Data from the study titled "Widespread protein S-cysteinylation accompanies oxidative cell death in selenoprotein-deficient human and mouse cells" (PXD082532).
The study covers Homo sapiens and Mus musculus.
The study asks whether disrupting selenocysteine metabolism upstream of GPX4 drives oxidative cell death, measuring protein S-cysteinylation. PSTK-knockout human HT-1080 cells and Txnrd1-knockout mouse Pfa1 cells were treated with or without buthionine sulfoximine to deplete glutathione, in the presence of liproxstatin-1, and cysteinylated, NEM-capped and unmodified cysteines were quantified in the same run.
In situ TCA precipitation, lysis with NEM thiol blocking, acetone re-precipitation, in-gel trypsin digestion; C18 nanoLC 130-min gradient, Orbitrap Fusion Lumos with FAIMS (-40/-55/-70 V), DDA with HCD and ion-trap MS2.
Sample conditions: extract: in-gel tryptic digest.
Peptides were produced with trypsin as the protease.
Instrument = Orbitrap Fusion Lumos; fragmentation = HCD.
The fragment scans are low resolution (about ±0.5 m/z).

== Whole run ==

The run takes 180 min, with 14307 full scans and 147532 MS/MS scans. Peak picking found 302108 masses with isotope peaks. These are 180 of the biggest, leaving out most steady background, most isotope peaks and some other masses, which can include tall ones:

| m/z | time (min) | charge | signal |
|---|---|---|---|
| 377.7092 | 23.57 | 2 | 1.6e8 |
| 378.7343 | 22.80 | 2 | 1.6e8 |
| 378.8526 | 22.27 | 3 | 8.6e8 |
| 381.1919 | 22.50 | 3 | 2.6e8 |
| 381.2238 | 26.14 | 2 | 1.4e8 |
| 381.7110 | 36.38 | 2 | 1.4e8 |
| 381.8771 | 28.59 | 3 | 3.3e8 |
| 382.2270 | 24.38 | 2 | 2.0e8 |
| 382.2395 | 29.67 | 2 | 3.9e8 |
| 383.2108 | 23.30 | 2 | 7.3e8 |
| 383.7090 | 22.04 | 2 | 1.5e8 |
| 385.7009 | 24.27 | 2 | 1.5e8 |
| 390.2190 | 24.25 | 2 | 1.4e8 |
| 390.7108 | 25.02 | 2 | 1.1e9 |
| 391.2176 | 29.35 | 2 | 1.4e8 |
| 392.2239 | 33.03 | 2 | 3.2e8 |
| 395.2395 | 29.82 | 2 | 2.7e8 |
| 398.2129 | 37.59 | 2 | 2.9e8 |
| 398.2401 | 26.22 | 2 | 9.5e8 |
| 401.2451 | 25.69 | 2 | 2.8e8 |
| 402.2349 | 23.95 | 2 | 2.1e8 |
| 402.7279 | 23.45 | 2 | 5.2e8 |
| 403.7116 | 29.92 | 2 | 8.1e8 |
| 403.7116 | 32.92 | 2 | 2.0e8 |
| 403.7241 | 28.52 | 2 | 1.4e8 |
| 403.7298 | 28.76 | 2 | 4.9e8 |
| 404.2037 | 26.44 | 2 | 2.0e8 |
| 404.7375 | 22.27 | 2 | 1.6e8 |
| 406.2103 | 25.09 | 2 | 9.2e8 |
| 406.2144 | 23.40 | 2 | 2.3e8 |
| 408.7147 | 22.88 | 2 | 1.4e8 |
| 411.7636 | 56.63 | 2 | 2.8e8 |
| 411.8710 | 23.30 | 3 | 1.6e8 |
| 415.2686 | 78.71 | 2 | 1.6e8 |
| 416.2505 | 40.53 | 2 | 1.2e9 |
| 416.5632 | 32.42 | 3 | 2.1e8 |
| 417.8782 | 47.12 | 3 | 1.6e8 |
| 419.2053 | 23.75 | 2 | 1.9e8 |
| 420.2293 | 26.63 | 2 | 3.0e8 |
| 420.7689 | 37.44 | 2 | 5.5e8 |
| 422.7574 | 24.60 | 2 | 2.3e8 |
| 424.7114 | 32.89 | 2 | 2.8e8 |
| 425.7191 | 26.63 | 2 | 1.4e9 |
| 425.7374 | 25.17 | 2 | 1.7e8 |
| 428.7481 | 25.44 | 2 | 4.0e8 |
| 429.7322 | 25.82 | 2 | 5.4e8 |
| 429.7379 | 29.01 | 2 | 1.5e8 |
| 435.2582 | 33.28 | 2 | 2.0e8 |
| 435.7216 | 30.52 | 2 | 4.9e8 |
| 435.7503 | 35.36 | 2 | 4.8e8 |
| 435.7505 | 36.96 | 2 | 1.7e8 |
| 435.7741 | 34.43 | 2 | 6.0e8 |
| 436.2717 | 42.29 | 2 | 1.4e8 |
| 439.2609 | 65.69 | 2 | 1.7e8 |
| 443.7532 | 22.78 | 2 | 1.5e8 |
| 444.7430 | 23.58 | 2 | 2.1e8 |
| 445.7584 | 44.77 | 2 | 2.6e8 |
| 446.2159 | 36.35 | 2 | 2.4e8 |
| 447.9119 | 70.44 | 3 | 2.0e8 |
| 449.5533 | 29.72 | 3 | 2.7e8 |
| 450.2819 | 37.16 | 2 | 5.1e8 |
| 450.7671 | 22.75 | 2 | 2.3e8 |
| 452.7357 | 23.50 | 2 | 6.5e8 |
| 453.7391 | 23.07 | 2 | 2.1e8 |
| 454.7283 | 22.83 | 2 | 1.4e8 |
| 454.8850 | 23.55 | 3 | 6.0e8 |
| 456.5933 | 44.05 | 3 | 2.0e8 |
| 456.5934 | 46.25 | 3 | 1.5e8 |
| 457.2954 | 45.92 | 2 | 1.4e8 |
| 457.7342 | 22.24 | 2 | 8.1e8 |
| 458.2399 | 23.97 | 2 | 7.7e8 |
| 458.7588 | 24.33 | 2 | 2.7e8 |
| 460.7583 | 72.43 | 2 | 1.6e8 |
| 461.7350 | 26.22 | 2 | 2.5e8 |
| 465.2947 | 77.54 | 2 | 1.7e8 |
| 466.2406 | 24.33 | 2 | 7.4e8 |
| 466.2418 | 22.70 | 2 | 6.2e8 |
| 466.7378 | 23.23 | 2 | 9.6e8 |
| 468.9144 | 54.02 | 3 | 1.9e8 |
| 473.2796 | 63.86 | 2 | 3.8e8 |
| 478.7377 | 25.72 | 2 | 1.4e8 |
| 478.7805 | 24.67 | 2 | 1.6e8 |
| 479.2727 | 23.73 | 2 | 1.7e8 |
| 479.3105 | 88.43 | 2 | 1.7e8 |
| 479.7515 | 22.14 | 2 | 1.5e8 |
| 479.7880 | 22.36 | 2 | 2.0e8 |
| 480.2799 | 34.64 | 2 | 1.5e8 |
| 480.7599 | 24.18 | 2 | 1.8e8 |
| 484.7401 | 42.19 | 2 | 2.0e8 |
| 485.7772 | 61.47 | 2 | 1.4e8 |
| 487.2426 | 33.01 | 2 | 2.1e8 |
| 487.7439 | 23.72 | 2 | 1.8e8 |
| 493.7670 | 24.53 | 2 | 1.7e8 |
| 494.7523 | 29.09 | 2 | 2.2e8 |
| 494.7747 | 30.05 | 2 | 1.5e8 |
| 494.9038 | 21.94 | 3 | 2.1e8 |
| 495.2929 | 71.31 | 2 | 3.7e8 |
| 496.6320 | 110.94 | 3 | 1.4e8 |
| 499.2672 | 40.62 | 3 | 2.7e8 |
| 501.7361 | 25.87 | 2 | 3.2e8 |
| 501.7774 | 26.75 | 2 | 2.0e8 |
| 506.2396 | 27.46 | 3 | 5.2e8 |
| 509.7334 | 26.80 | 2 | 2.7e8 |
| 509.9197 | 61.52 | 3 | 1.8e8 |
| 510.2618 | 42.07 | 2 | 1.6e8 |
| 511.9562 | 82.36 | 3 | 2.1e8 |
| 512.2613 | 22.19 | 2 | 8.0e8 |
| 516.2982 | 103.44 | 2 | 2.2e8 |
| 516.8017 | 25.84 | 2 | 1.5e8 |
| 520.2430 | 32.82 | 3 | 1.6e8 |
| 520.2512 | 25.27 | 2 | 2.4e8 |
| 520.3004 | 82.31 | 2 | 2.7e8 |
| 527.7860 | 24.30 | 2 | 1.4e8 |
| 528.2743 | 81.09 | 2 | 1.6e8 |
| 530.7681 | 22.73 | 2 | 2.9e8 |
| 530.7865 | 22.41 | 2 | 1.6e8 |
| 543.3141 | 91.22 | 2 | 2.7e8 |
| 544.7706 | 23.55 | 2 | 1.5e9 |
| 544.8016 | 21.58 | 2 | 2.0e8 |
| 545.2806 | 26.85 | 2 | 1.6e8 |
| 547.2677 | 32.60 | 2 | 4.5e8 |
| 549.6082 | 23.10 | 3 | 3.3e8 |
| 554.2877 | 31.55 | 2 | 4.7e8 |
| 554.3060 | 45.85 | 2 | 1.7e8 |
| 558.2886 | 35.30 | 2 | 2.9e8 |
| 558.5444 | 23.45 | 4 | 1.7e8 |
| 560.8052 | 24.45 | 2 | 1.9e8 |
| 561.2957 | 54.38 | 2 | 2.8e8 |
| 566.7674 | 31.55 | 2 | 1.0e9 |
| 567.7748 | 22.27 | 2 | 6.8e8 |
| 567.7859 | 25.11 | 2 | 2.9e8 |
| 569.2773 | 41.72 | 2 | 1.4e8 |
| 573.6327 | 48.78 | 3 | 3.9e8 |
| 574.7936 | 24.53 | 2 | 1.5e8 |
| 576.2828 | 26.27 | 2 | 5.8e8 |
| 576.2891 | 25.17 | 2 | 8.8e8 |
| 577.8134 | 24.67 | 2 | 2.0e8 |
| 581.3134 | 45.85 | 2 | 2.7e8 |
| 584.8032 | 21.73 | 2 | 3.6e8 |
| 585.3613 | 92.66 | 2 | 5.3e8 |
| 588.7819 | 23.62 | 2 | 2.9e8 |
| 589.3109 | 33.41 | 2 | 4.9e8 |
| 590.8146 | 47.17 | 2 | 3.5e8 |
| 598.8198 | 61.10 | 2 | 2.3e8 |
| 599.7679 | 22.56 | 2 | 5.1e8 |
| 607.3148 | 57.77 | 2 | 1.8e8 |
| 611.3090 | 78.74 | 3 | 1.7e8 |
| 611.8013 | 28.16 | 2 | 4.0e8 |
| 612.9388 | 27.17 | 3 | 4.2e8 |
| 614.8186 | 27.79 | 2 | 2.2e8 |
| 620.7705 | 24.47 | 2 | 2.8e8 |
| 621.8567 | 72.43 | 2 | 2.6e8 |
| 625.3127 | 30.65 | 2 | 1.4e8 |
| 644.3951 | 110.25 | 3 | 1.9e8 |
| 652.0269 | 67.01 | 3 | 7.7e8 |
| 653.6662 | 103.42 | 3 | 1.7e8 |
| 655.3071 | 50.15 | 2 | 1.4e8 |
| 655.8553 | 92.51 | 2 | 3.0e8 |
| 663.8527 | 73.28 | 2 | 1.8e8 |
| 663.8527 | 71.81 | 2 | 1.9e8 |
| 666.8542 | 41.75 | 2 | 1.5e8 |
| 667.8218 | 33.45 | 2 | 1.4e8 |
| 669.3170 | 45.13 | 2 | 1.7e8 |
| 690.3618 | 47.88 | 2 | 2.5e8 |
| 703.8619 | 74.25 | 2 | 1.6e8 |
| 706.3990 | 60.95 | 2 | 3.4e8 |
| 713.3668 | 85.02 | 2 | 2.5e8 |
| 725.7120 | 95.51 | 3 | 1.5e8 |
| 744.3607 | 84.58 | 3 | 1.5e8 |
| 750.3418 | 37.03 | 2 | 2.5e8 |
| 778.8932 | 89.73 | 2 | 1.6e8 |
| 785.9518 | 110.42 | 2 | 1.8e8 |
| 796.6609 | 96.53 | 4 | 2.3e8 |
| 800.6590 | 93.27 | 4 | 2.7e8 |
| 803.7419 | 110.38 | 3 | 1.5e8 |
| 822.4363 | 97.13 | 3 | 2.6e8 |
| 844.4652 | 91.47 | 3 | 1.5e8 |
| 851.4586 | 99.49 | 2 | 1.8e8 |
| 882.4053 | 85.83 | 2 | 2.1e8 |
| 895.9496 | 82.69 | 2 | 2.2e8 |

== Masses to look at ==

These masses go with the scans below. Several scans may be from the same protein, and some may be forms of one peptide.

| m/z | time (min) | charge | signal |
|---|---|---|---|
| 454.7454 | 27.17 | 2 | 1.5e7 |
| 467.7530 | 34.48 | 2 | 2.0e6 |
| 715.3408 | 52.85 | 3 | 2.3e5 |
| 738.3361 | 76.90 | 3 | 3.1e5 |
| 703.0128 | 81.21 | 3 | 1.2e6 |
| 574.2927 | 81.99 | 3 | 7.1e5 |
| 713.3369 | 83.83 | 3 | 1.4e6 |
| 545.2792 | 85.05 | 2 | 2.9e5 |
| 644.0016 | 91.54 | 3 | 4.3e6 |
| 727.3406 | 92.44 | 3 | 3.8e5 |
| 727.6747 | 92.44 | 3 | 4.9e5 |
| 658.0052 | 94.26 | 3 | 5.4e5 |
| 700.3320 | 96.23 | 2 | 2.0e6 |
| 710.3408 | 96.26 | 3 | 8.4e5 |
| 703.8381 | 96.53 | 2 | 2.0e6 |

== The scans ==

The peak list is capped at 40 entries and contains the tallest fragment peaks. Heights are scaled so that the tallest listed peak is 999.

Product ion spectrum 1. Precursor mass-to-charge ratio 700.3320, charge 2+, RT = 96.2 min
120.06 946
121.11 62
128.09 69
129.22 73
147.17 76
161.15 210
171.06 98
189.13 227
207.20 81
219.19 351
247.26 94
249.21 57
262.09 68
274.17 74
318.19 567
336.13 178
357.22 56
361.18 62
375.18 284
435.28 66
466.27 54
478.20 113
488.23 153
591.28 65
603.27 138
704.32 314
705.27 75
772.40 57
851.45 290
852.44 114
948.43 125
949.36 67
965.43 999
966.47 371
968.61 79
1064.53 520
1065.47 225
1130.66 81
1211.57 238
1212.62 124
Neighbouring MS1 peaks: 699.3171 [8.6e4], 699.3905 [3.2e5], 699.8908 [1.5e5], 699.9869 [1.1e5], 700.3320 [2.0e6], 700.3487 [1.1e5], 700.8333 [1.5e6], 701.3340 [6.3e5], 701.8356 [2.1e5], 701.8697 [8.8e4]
Annotated peaks: 147.17 [y1 +K], 375.18 [y2 +C(nem)], 488.23 [y3 +I], 603.27 [y4 +D], 704.32 [y5 +T], 851.45 [y6 +F], 965.43 [y7 +N], 1064.53 [y8 +V], 1211.57 [y9 +F], 189.13 [b2 +TS], 336.13 [b3 +F], 435.28 [b4 +V], 129.22 [y1-H2O], 357.22 [y2-H2O], 948.43 [y7-NH3], 171.06 [b2-H2O], 318.19 [b3-H2O], 161.15 [a2], 120.06 [immonium F], 705.27 [y5 13C], 852.44 [y6 13C], 949.36 [y7-NH3 13C], 966.47 [y7 13C], 1065.47 [y8 13C], 1212.62 [y9 13C]
Best match: TSFVNFTDIC(nem)K [high]

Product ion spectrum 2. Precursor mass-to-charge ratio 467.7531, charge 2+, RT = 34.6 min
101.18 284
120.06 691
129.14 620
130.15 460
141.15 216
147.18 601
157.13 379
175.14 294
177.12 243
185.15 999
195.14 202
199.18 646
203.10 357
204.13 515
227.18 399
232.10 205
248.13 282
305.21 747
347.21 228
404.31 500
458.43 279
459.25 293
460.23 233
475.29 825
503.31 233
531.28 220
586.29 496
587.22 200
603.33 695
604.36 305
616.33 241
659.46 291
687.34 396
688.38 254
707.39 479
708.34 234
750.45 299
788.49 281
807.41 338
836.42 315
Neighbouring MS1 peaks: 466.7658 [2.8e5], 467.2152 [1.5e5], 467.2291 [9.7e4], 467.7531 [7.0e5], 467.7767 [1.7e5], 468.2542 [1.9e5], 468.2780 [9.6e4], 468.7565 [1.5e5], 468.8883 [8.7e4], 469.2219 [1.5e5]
Annotated peaks: 147.18 [y1 +K], 204.13 [y2 +G], 305.21 [y3 +T], 404.31 [y4 +V], 475.29 [y5 +A], 603.33 [y6 +Q], 750.45 [y7 +F], 807.41 [y8 +G], 185.15 [b2 +(+26)-TG], 531.28 [b5 +FQA], 788.49 [b8 +VTG], 129.14 [y1-H2O], 157.13 [a2], 503.31 [a5], 120.06 [immonium F], 604.36 [y6 13C]
Best match: (+26)-TGFQAVTGK [fairly high]

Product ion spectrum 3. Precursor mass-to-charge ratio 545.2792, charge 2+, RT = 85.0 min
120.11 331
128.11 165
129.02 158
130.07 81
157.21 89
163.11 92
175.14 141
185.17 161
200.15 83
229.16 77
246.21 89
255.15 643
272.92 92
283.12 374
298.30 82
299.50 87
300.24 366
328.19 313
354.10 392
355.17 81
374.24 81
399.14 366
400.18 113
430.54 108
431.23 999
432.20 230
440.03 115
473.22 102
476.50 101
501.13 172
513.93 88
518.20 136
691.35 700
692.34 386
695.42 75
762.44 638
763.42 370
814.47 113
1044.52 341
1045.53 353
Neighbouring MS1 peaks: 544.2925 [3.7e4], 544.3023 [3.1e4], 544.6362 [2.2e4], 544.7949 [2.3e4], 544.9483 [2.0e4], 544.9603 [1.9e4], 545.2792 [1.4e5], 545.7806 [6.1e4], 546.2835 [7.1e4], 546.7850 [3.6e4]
Annotated peaks: 175.14 [y1 +R], 246.21 [y2 +A], 374.24 [y3 +Q], 431.23 [y4 +G], 272.92 [y5²⁺ +I], 691.35 [y6 +F], 762.44 [y7 +A], 328.19 [b2 +C(nem)V], 399.14 [b3 +A], 157.21 [y1-H2O], 229.16 [y2-NH3], 300.24 [a2], 120.11 [immonium F], 400.18 [b3 13C], 432.20 [y4 13C], 692.34 [y6 13C], 763.42 [y7 13C]
Best match: C(nem)VAFIGQAR [high]

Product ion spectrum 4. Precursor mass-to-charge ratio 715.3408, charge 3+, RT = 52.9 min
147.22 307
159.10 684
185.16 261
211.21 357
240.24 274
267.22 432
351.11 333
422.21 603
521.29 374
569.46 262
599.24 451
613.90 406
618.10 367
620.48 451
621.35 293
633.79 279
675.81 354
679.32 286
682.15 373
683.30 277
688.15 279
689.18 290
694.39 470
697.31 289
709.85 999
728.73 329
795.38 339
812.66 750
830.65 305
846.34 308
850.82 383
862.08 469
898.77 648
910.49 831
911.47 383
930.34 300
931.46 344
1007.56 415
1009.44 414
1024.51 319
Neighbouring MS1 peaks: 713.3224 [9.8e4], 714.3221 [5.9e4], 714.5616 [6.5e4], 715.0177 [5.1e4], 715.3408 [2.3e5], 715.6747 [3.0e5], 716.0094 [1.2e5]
Annotated peaks: 147.22 [y1 +K], 351.11 [y3 +GM(ox)], 682.15 [y6 +SED], 795.38 [y7 +I], 910.49 [y8 +D], 1009.44 [y9 +V], 569.46 [y10²⁺ +K], 633.79 [y11²⁺ +E], 812.66 [y14²⁺ +VEE], 862.08 [y15²⁺ +V], 930.34 [y16²⁺ +H], 422.21 [b3 +(ac)-LEH], 521.29 [b4 +V], 620.48 [b5 +V], 1007.56 [b8 +EEE], 618.10 [b10²⁺ +KV], 675.81 [b11²⁺ +D], 689.18 [y12-H2O²⁺], 911.47 [y8 13C]
Best match: (ac)-LEHVVEEEKVDISEDGM(ox)K [medium]

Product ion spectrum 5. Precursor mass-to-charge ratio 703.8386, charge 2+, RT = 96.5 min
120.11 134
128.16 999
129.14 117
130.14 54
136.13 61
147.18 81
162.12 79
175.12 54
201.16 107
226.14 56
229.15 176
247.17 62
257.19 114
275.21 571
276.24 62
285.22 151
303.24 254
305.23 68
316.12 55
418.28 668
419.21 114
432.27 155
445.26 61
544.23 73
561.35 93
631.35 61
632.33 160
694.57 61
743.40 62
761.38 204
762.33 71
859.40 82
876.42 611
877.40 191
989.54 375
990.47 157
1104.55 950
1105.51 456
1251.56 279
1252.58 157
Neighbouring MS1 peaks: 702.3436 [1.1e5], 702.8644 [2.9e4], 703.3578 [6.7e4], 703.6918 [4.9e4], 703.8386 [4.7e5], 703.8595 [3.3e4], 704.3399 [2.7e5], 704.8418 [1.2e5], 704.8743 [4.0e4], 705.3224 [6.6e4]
Annotated peaks: 147.18 [y1 +K], 432.27 [y4 +EGV], 561.35 [y5 +E], 632.33 [y6 +A], 761.38 [y7 +E], 876.42 [y8 +D], 989.54 [y9 +I], 1104.55 [y10 +D], 1251.56 [y11 +F], 418.28 [b3 +(ac)-IFD], 229.15 [y2-NH3], 743.40 [y7-H2O], 859.40 [y8-NH3], 128.16 [a1], 275.21 [a2], 285.22 [b2-H2O or y3-H2O], 303.24 [b2 or y3], 120.11 [immonium F], 419.21 [b3 13C], 762.33 [y7 13C], 877.40 [y8 13C], 990.47 [y9 13C], 1105.51 [y10 13C], 1252.58 [y11 13C]
Best match: (ac)-IFDIDEAEEGVK [fairly high]

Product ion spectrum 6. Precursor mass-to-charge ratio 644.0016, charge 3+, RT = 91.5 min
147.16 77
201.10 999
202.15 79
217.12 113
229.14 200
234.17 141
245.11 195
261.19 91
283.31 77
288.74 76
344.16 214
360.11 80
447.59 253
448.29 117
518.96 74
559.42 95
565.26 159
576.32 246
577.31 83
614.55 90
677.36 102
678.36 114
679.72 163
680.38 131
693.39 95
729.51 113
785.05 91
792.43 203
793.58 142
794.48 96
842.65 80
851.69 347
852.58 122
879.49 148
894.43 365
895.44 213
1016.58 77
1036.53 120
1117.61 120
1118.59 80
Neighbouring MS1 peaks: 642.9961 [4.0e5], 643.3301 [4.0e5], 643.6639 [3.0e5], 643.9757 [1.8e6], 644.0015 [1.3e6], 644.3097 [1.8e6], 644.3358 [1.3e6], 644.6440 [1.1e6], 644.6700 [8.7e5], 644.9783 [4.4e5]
Annotated peaks: 147.16 [y1 +K], 234.17 [y2 +S], 693.39 [y6], 792.43 [y7 +V], 879.49 [y8 +S], 1016.58 [y9 +H], 1117.61 [y10 +T], 559.42 [y10²⁺], 679.72 [y12²⁺ +LQ], 729.51 [y13²⁺ +V], 851.69 [y15²⁺ +DE], 229.14 [b2 +DL], 344.16 [b3 +D], 217.12 [y2-NH3], 614.55 [y11-H2O²⁺], 785.05 [y14-H2O²⁺], 842.65 [y15-H2O²⁺], 201.10 [a2], 1118.59 [y10 13C]
Best match: DLDEVLQTHSVFVNVSK [high]

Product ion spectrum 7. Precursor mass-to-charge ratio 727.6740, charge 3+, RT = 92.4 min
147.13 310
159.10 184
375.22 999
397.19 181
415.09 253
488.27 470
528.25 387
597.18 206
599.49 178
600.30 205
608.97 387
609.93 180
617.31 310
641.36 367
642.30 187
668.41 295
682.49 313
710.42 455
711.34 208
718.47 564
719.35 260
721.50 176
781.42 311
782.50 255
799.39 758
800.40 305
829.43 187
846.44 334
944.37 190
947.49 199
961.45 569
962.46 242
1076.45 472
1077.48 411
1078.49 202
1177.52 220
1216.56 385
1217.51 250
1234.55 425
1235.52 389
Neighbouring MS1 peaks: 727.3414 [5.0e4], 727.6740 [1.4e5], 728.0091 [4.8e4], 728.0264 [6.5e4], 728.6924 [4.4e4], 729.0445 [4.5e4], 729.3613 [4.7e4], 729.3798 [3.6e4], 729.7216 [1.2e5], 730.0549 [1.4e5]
Annotated peaks: 147.13 [y1 +K], 375.22 [y2 +C(nem)], 488.27 [y3 +I], 617.31 [y4 +E], 718.47 [y5 +T], 846.44 [y6 +Q], 961.45 [y7 +D], 1076.45 [y8 +D], 1177.52 [y9 +T], 1234.55 [y10 +G], 947.49 [b8], 668.41 [b12²⁺], 600.30 [y4-NH3], 829.43 [y6-NH3], 944.37 [y7-NH3], 719.35 [y5 13C], 962.46 [y7 13C], 1235.52 [y10 13C]
Best match: (carb)-KEDLISAFGTDDQTEIC(nem)K [low]

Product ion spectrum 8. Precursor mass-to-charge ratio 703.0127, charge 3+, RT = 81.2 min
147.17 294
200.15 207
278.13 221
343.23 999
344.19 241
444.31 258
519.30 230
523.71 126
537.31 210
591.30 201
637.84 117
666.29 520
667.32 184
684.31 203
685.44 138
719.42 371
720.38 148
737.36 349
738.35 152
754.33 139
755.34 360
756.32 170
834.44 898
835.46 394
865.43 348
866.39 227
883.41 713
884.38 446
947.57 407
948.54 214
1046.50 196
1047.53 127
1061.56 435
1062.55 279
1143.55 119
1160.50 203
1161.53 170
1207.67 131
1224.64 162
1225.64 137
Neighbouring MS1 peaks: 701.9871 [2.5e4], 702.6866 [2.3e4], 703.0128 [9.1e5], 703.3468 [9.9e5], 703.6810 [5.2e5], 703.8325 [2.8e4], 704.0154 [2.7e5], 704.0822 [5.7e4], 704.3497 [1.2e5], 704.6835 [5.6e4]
Annotated peaks: 147.17 [y1 +K], 343.23 [y3 +PV], 444.31 [y4 +T], 591.30 [y5 +F], 719.42 [y6 +Q], 834.44 [y7 +D], 947.57 [y8 +L], 1061.56 [y9 +N], 1224.64 [y10 +Y], 537.31 [b6], 684.31 [b7 +F], 755.34 [b8 +A], 883.41 [b9 +Q], 1046.50 [b10 +Y], 523.71 [b10²⁺], 1160.50 [b11 +N], 519.30 [b6-H2O], 666.29 [b7-H2O], 737.36 [b8-H2O], 865.43 [b9-H2O], 667.32 [b7-H2O 13C], 720.38 [y6 13C], 738.35 [b8-H2O 13C], 756.32 [b8 13C], 835.46 [y7 13C], 866.39 [b9-H2O 13C], 884.38 [b9 13C], 948.54 [y8 13C], 1047.53 [b10 13C], 1062.55 [y9 13C], 1161.53 [b11 13C], 1225.64 [y10 13C]
Best match: EGAAHAFAQYNLDQFTPVK [high]

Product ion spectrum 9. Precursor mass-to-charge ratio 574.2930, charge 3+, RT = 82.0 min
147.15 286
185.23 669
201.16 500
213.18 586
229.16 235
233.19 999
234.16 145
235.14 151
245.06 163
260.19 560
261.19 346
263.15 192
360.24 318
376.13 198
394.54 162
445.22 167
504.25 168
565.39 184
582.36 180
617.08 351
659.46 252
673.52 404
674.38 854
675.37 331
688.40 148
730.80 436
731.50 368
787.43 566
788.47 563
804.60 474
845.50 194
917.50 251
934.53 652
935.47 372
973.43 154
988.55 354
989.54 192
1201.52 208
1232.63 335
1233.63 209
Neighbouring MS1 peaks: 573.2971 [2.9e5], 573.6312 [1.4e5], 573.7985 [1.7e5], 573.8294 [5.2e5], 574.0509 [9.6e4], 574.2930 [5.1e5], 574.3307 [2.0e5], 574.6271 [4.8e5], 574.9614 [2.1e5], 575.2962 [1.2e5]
Annotated peaks: 147.15 [y1 +K], 260.19 [y2 +L], 659.46 [y6], 917.50 [y8 +EE], 988.55 [y9 +A], 1232.63 [y11 +DE], 617.08 [y11²⁺], 673.52 [y12²⁺ +I], 730.80 [y13²⁺ +D], 804.60 [y14²⁺ +F], 376.13 [b3 +IFD], 731.50 [b13²⁺], 233.19 [a2], 989.54 [y9 13C], 1233.63 [y11 13C]
Best match: IFDIDEAEEGVKDLK [high]

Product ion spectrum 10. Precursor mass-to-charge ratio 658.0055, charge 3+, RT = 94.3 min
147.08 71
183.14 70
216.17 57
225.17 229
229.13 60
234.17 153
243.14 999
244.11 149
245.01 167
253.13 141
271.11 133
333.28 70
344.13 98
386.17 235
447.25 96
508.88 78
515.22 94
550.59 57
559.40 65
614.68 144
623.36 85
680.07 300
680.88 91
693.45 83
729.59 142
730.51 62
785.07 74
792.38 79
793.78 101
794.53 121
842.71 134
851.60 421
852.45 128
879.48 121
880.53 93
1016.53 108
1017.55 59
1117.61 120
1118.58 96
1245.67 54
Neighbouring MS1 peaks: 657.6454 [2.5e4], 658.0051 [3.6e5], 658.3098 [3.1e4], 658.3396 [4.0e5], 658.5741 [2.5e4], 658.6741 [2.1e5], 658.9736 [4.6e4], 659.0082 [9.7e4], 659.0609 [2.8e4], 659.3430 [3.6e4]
Relative to scan 6, the neutral mass is about 42.01 Da heavier. Recurring here: that scan's y7, y8, y9, y10, y10²⁺, y12²⁺, y13²⁺ and y15²⁺. Shifted by that mass: that scan's b2 to 271.11, b3 to 386.17.
Annotated peaks: 147.08 [y1 +K], 234.17 [y2 +S], 333.28 [y3 +V], 447.25 [y4 +N], 693.45 [y6 +FV], 792.38 [y7 +V], 879.48 [y8 +S], 1016.53 [y9 +H], 508.88 [y9²⁺], 1117.61 [y10 +T], 559.40 [y10²⁺], 1245.67 [y11 +Q], 623.36 [y11²⁺], 680.07 [y12²⁺ +L], 729.59 [y13²⁺ +V], 793.78 [y14²⁺ +E], 851.60 [y15²⁺ +D], 271.11 [b2 +(ac)-DL], 386.17 [b3 +D], 515.22 [b4 +E], 216.17 [y2-H2O], 785.07 [y14-H2O²⁺], 253.13 [b2-H2O], 243.14 [a2], 1017.55 [y9 13C], 1118.58 [y10 13C]
Best match: (ac)-DLDEVLQTHSVFVNVSK [fairly high]

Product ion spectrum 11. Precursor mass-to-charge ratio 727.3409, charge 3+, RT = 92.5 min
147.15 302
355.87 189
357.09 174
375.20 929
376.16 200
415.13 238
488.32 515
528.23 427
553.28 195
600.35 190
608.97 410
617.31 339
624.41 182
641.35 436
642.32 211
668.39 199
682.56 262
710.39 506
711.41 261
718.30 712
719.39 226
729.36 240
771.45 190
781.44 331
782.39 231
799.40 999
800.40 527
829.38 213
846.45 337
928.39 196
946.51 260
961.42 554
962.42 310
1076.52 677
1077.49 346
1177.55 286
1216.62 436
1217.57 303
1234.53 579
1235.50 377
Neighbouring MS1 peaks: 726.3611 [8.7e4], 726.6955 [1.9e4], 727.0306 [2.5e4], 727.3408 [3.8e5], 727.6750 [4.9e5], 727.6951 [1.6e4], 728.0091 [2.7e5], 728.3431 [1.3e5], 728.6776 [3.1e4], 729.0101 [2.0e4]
Annotated peaks: 147.15 [y1 +K], 375.20 [y2 +C(nem)], 488.32 [y3 +I], 617.31 [y4 +E], 718.30 [y5 +T], 846.45 [y6 +Q], 961.42 [y7 +D], 1076.52 [y8 +D], 1177.55 [y9 +T], 1234.53 [y10 +G], 415.13 [b3 +(ac)-KED], 528.23 [b4 +L], 641.35 [b5 +I], 799.40 [b7 +SA], 946.51 [b8 +F], 600.35 [y4-NH3], 829.38 [y6-NH3], 682.56 [y11-H2O²⁺], 624.41 [b5-NH3], 710.39 [b6-H2O], 355.87 [b6-H2O²⁺], 781.44 [b7-H2O], 771.45 [a7], 376.16 [y2 13C], 642.32 [b5 13C], 719.39 [y5 13C], 800.40 [b7 13C], 962.42 [y7 13C], 1077.49 [y8 13C], 1235.50 [y10 13C]
Best match: (ac)-KEDLISAFGTDDQTEIC(nem)K [fairly high]

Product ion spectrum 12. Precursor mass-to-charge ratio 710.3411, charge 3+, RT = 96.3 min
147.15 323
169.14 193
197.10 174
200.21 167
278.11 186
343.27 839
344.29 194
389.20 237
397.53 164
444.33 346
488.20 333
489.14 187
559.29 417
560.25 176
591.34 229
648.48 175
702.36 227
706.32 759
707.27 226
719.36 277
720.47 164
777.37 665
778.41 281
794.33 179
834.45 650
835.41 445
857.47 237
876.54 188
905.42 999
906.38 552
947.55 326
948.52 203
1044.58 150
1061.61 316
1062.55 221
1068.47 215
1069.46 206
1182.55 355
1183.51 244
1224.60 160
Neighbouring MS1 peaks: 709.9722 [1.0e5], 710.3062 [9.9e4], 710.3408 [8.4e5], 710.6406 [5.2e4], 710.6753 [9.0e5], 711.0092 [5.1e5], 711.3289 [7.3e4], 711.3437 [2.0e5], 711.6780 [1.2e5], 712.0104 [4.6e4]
Compared with scan 8, the neutral mass is about 21.99 Da heavier. The peaks in common include that scan's y3, y4, y5, y6, y7, y8, y9 and y10. Shifted by that mass: that scan's b6 to 559.29, b7 to 706.32, b8 to 777.37, b9 to 905.42, b10 to 1068.47.
Annotated peaks: 147.15 [y1 +K], 343.27 [y3 +PV], 444.33 [y4 +T], 591.34 [y5 +F], 719.36 [y6 +Q], 834.45 [y7 +D], 947.55 [y8 +L], 1061.61 [y9 +N], 1224.60 [y10 +Y], 488.20 [b5], 559.29 [b6 +A], 706.32 [b7 +F], 777.37 [b8 +A], 389.20 [b8²⁺], 905.42 [b9 +Q], 1068.47 [b10 +Y], 1182.55 [b11 +N], 648.48 [b12²⁺ +L], 702.36 [y6-NH3], 1044.58 [y9-NH3], 560.25 [b6 13C], 707.27 [b7 13C], 720.47 [y6 13C], 778.41 [b8 13C], 835.41 [y7 13C], 906.38 [b9 13C], 948.52 [y8 13C], 1062.55 [y9 13C], 1183.51 [b11 13C]
Best match: EGAAHAFAQYNLDQFTPVK with a sodium ion in place of a proton (+21.982 Da) (unlocalised) [fairly high]

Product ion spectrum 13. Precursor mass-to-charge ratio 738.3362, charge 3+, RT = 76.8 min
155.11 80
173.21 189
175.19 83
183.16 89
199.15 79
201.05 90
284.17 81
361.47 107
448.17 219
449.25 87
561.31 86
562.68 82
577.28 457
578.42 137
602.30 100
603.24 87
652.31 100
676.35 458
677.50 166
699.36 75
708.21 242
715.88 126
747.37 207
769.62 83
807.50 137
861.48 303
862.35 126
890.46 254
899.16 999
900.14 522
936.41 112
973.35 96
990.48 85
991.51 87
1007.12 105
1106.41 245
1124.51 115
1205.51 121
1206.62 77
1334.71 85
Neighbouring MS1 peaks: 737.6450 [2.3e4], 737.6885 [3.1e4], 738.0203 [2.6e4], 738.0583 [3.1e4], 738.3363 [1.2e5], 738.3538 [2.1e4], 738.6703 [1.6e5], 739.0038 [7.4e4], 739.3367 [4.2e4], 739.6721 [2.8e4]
Annotated peaks: 175.19 [y1 +R], 448.17 [y3 +SW], 577.28 [y4 +E], 676.35 [y5 +V], 747.37 [y6 +A], 861.48 [y7 +N], 990.48 [y8 +E], 899.16 [y14²⁺], 1007.12 [y16²⁺ +TD], 201.05 [b2 +EA], 1124.51 [b9], 562.68 [b9²⁺], 769.62 [b13²⁺], 973.35 [y8-NH3], 183.16 [b2-H2O], 284.17 [b3-H2O], 652.31 [b6-H2O], 1205.51 [b10-H2O], 449.25 [y3 13C], 578.42 [y4 13C], 677.50 [y5 13C], 862.35 [y7 13C], 1206.62 [b10-H2O 13C]
Best match: EATDPRPC(nem)EVENAVESWR [high]

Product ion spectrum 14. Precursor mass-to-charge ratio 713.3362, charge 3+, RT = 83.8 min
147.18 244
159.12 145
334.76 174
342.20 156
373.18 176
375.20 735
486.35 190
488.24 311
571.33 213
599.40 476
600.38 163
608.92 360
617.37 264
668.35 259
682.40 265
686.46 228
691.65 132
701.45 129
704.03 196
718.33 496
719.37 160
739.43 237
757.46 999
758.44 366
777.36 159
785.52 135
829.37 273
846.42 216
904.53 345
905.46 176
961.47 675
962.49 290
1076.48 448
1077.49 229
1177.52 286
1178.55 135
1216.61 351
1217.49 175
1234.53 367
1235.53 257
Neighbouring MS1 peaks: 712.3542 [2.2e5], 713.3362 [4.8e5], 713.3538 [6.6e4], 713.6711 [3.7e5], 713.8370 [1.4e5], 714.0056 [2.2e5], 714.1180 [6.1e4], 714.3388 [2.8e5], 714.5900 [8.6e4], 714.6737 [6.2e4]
Compared with scan 11, this peptide measures about 42.01 Da lighter. Shared peaks include scan 11's y2, y3, y4, y5, y6, y7, y8 and y10. Moved by the same mass: that scan's b3 to 373.18, b4 to 486.35, b5 to 599.40, b7 to 757.46, b8 to 904.53.
Annotated peaks: 147.18 [y1 +K], 375.20 [y2 +C(nem)], 488.24 [y3 +I], 617.37 [y4 +E], 718.33 [y5 +T], 846.42 [y6 +Q], 961.47 [y7 +D], 1076.48 [y8 +D], 1234.53 [y10 +GT], 691.65 [y11²⁺ +F], 373.18 [b3 +KED], 486.35 [b4 +L], 599.40 [b5 +I], 686.46 [b6 +S], 757.46 [b7 +A], 904.53 [b8 +F], 829.37 [y6-NH3], 608.92 [y10-H2O²⁺], 682.40 [y11-H2O²⁺], 668.35 [b6-H2O], 739.43 [b7-H2O], 571.33 [a5], 1177.52 [y9 or b11], 600.38 [b5 13C], 719.37 [y5 13C], 758.44 [b7 13C], 905.46 [b8 13C], 962.49 [y7 13C], 1077.49 [y8 13C], 1235.53 [y10 13C]
Best match: KEDLISAFGTDDQTEIC(nem)K [high]

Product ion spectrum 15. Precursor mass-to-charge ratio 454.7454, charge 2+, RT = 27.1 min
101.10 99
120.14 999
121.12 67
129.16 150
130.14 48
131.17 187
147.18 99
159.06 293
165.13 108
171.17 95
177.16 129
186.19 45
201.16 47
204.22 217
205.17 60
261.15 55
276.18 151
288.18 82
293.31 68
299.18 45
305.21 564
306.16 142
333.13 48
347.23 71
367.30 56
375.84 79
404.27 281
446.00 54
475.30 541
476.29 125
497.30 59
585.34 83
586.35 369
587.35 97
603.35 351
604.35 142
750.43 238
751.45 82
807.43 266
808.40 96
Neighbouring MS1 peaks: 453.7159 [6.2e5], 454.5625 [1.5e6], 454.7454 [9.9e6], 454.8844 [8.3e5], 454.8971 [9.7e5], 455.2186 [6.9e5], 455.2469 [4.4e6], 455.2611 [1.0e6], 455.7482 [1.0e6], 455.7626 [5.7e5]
Against scan 2, this peptide measures about 26.02 Da lighter. The peaks in common include scan 2's y1, y2, y3, y4, y5, y6, y7 and y8. Shifted by that mass: scan 2's b2 to 159.06.
Annotated peaks: 147.18 [y1 +K], 204.22 [y2 +G], 305.21 [y3 +T], 404.27 [y4 +V], 475.30 [y5 +A], 603.35 [y6 +Q], 750.43 [y7 +F], 375.84 [y7²⁺], 807.43 [y8 +G], 159.06 [b2 +TG], 306.16 [b3 +F], 604.35 [b6 +QAV], 129.16 [y1-H2O], 186.19 [y2-H2O], 585.34 [y6-H2O], 293.31 [y6-H2O²⁺], 131.17 [a2], 288.18 [b3-H2O or y3-NH3], 586.35 [b6-H2O or y6-NH3], 446.00 [parent-H2O²⁺], 120.14 [immonium F], 476.29 [y5 13C], 751.45 [y7 13C], 808.40 [y8 13C]
Best match: TGFQAVTGK [high]

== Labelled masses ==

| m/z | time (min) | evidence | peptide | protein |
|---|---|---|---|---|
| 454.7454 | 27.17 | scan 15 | TGFQAVTGK | EIF2S2 |
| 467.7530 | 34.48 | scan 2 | (+26)-TGFQAVTGK | EIF2S2 |
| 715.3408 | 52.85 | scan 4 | (ac)-LEHVVEEEKVDISEDGM(ox)K (uncertain) | RFC5, if the peptide is right |
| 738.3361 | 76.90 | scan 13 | EATDPRPC(nem)EVENAVESWR | CAPZA2 |
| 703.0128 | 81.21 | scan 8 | EGAAHAFAQYNLDQFTPVK | CAPZA2 |
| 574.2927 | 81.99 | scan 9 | IFDIDEAEEGVKDLK | EIF2S2 |
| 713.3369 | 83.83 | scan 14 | KEDLISAFGTDDQTEIC(nem)K | SBDS |
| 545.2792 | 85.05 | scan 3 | C(nem)VAFIGQAR | DUSP12 |
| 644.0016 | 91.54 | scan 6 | DLDEVLQTHSVFVNVSK | SBDS |
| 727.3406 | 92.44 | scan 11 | (ac)-KEDLISAFGTDDQTEIC(nem)K | SBDS |
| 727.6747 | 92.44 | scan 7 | (carb)-KEDLISAFGTDDQTEIC(nem)K (uncertain) | SBDS, if the peptide is right |
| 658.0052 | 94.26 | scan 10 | (ac)-DLDEVLQTHSVFVNVSK | SBDS |
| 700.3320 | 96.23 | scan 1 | TSFVNFTDIC(nem)K | EIF2S2 |
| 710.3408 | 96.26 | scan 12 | EGAAHAFAQYNLDQFTPVK with a sodium ion in place of a proton (+21.982 Da) (unlocalised) | CAPZA2 |
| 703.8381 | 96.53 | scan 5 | (ac)-IFDIDEAEEGVK | EIF2S2 |

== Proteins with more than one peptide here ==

- Scans 1, 2, 5, 9 and 15: 4 peptides of Eukaryotic translation initiation factor 2 subunit 2 (EIF2S2, P20042, Homo sapiens). These scans cover residues 88-102, 217-227 and 316-324 of its 333 residues.
- Scans 6, 10, 11 and 14: 2 peptides of Ribosome maturation protein SBDS (SBDS, Q9Y3A5, Homo sapiens). These scans cover residues 46-62 and 68-85 of its 250 residues. Scan 7 may belong here too.
- Scans 8, 12 and 13: 2 peptides of F-actin-capping protein subunit alpha-2 (CAPZA2, P47755, Homo sapiens). These scans cover residues 48-66 and 104-121 of its 286 residues.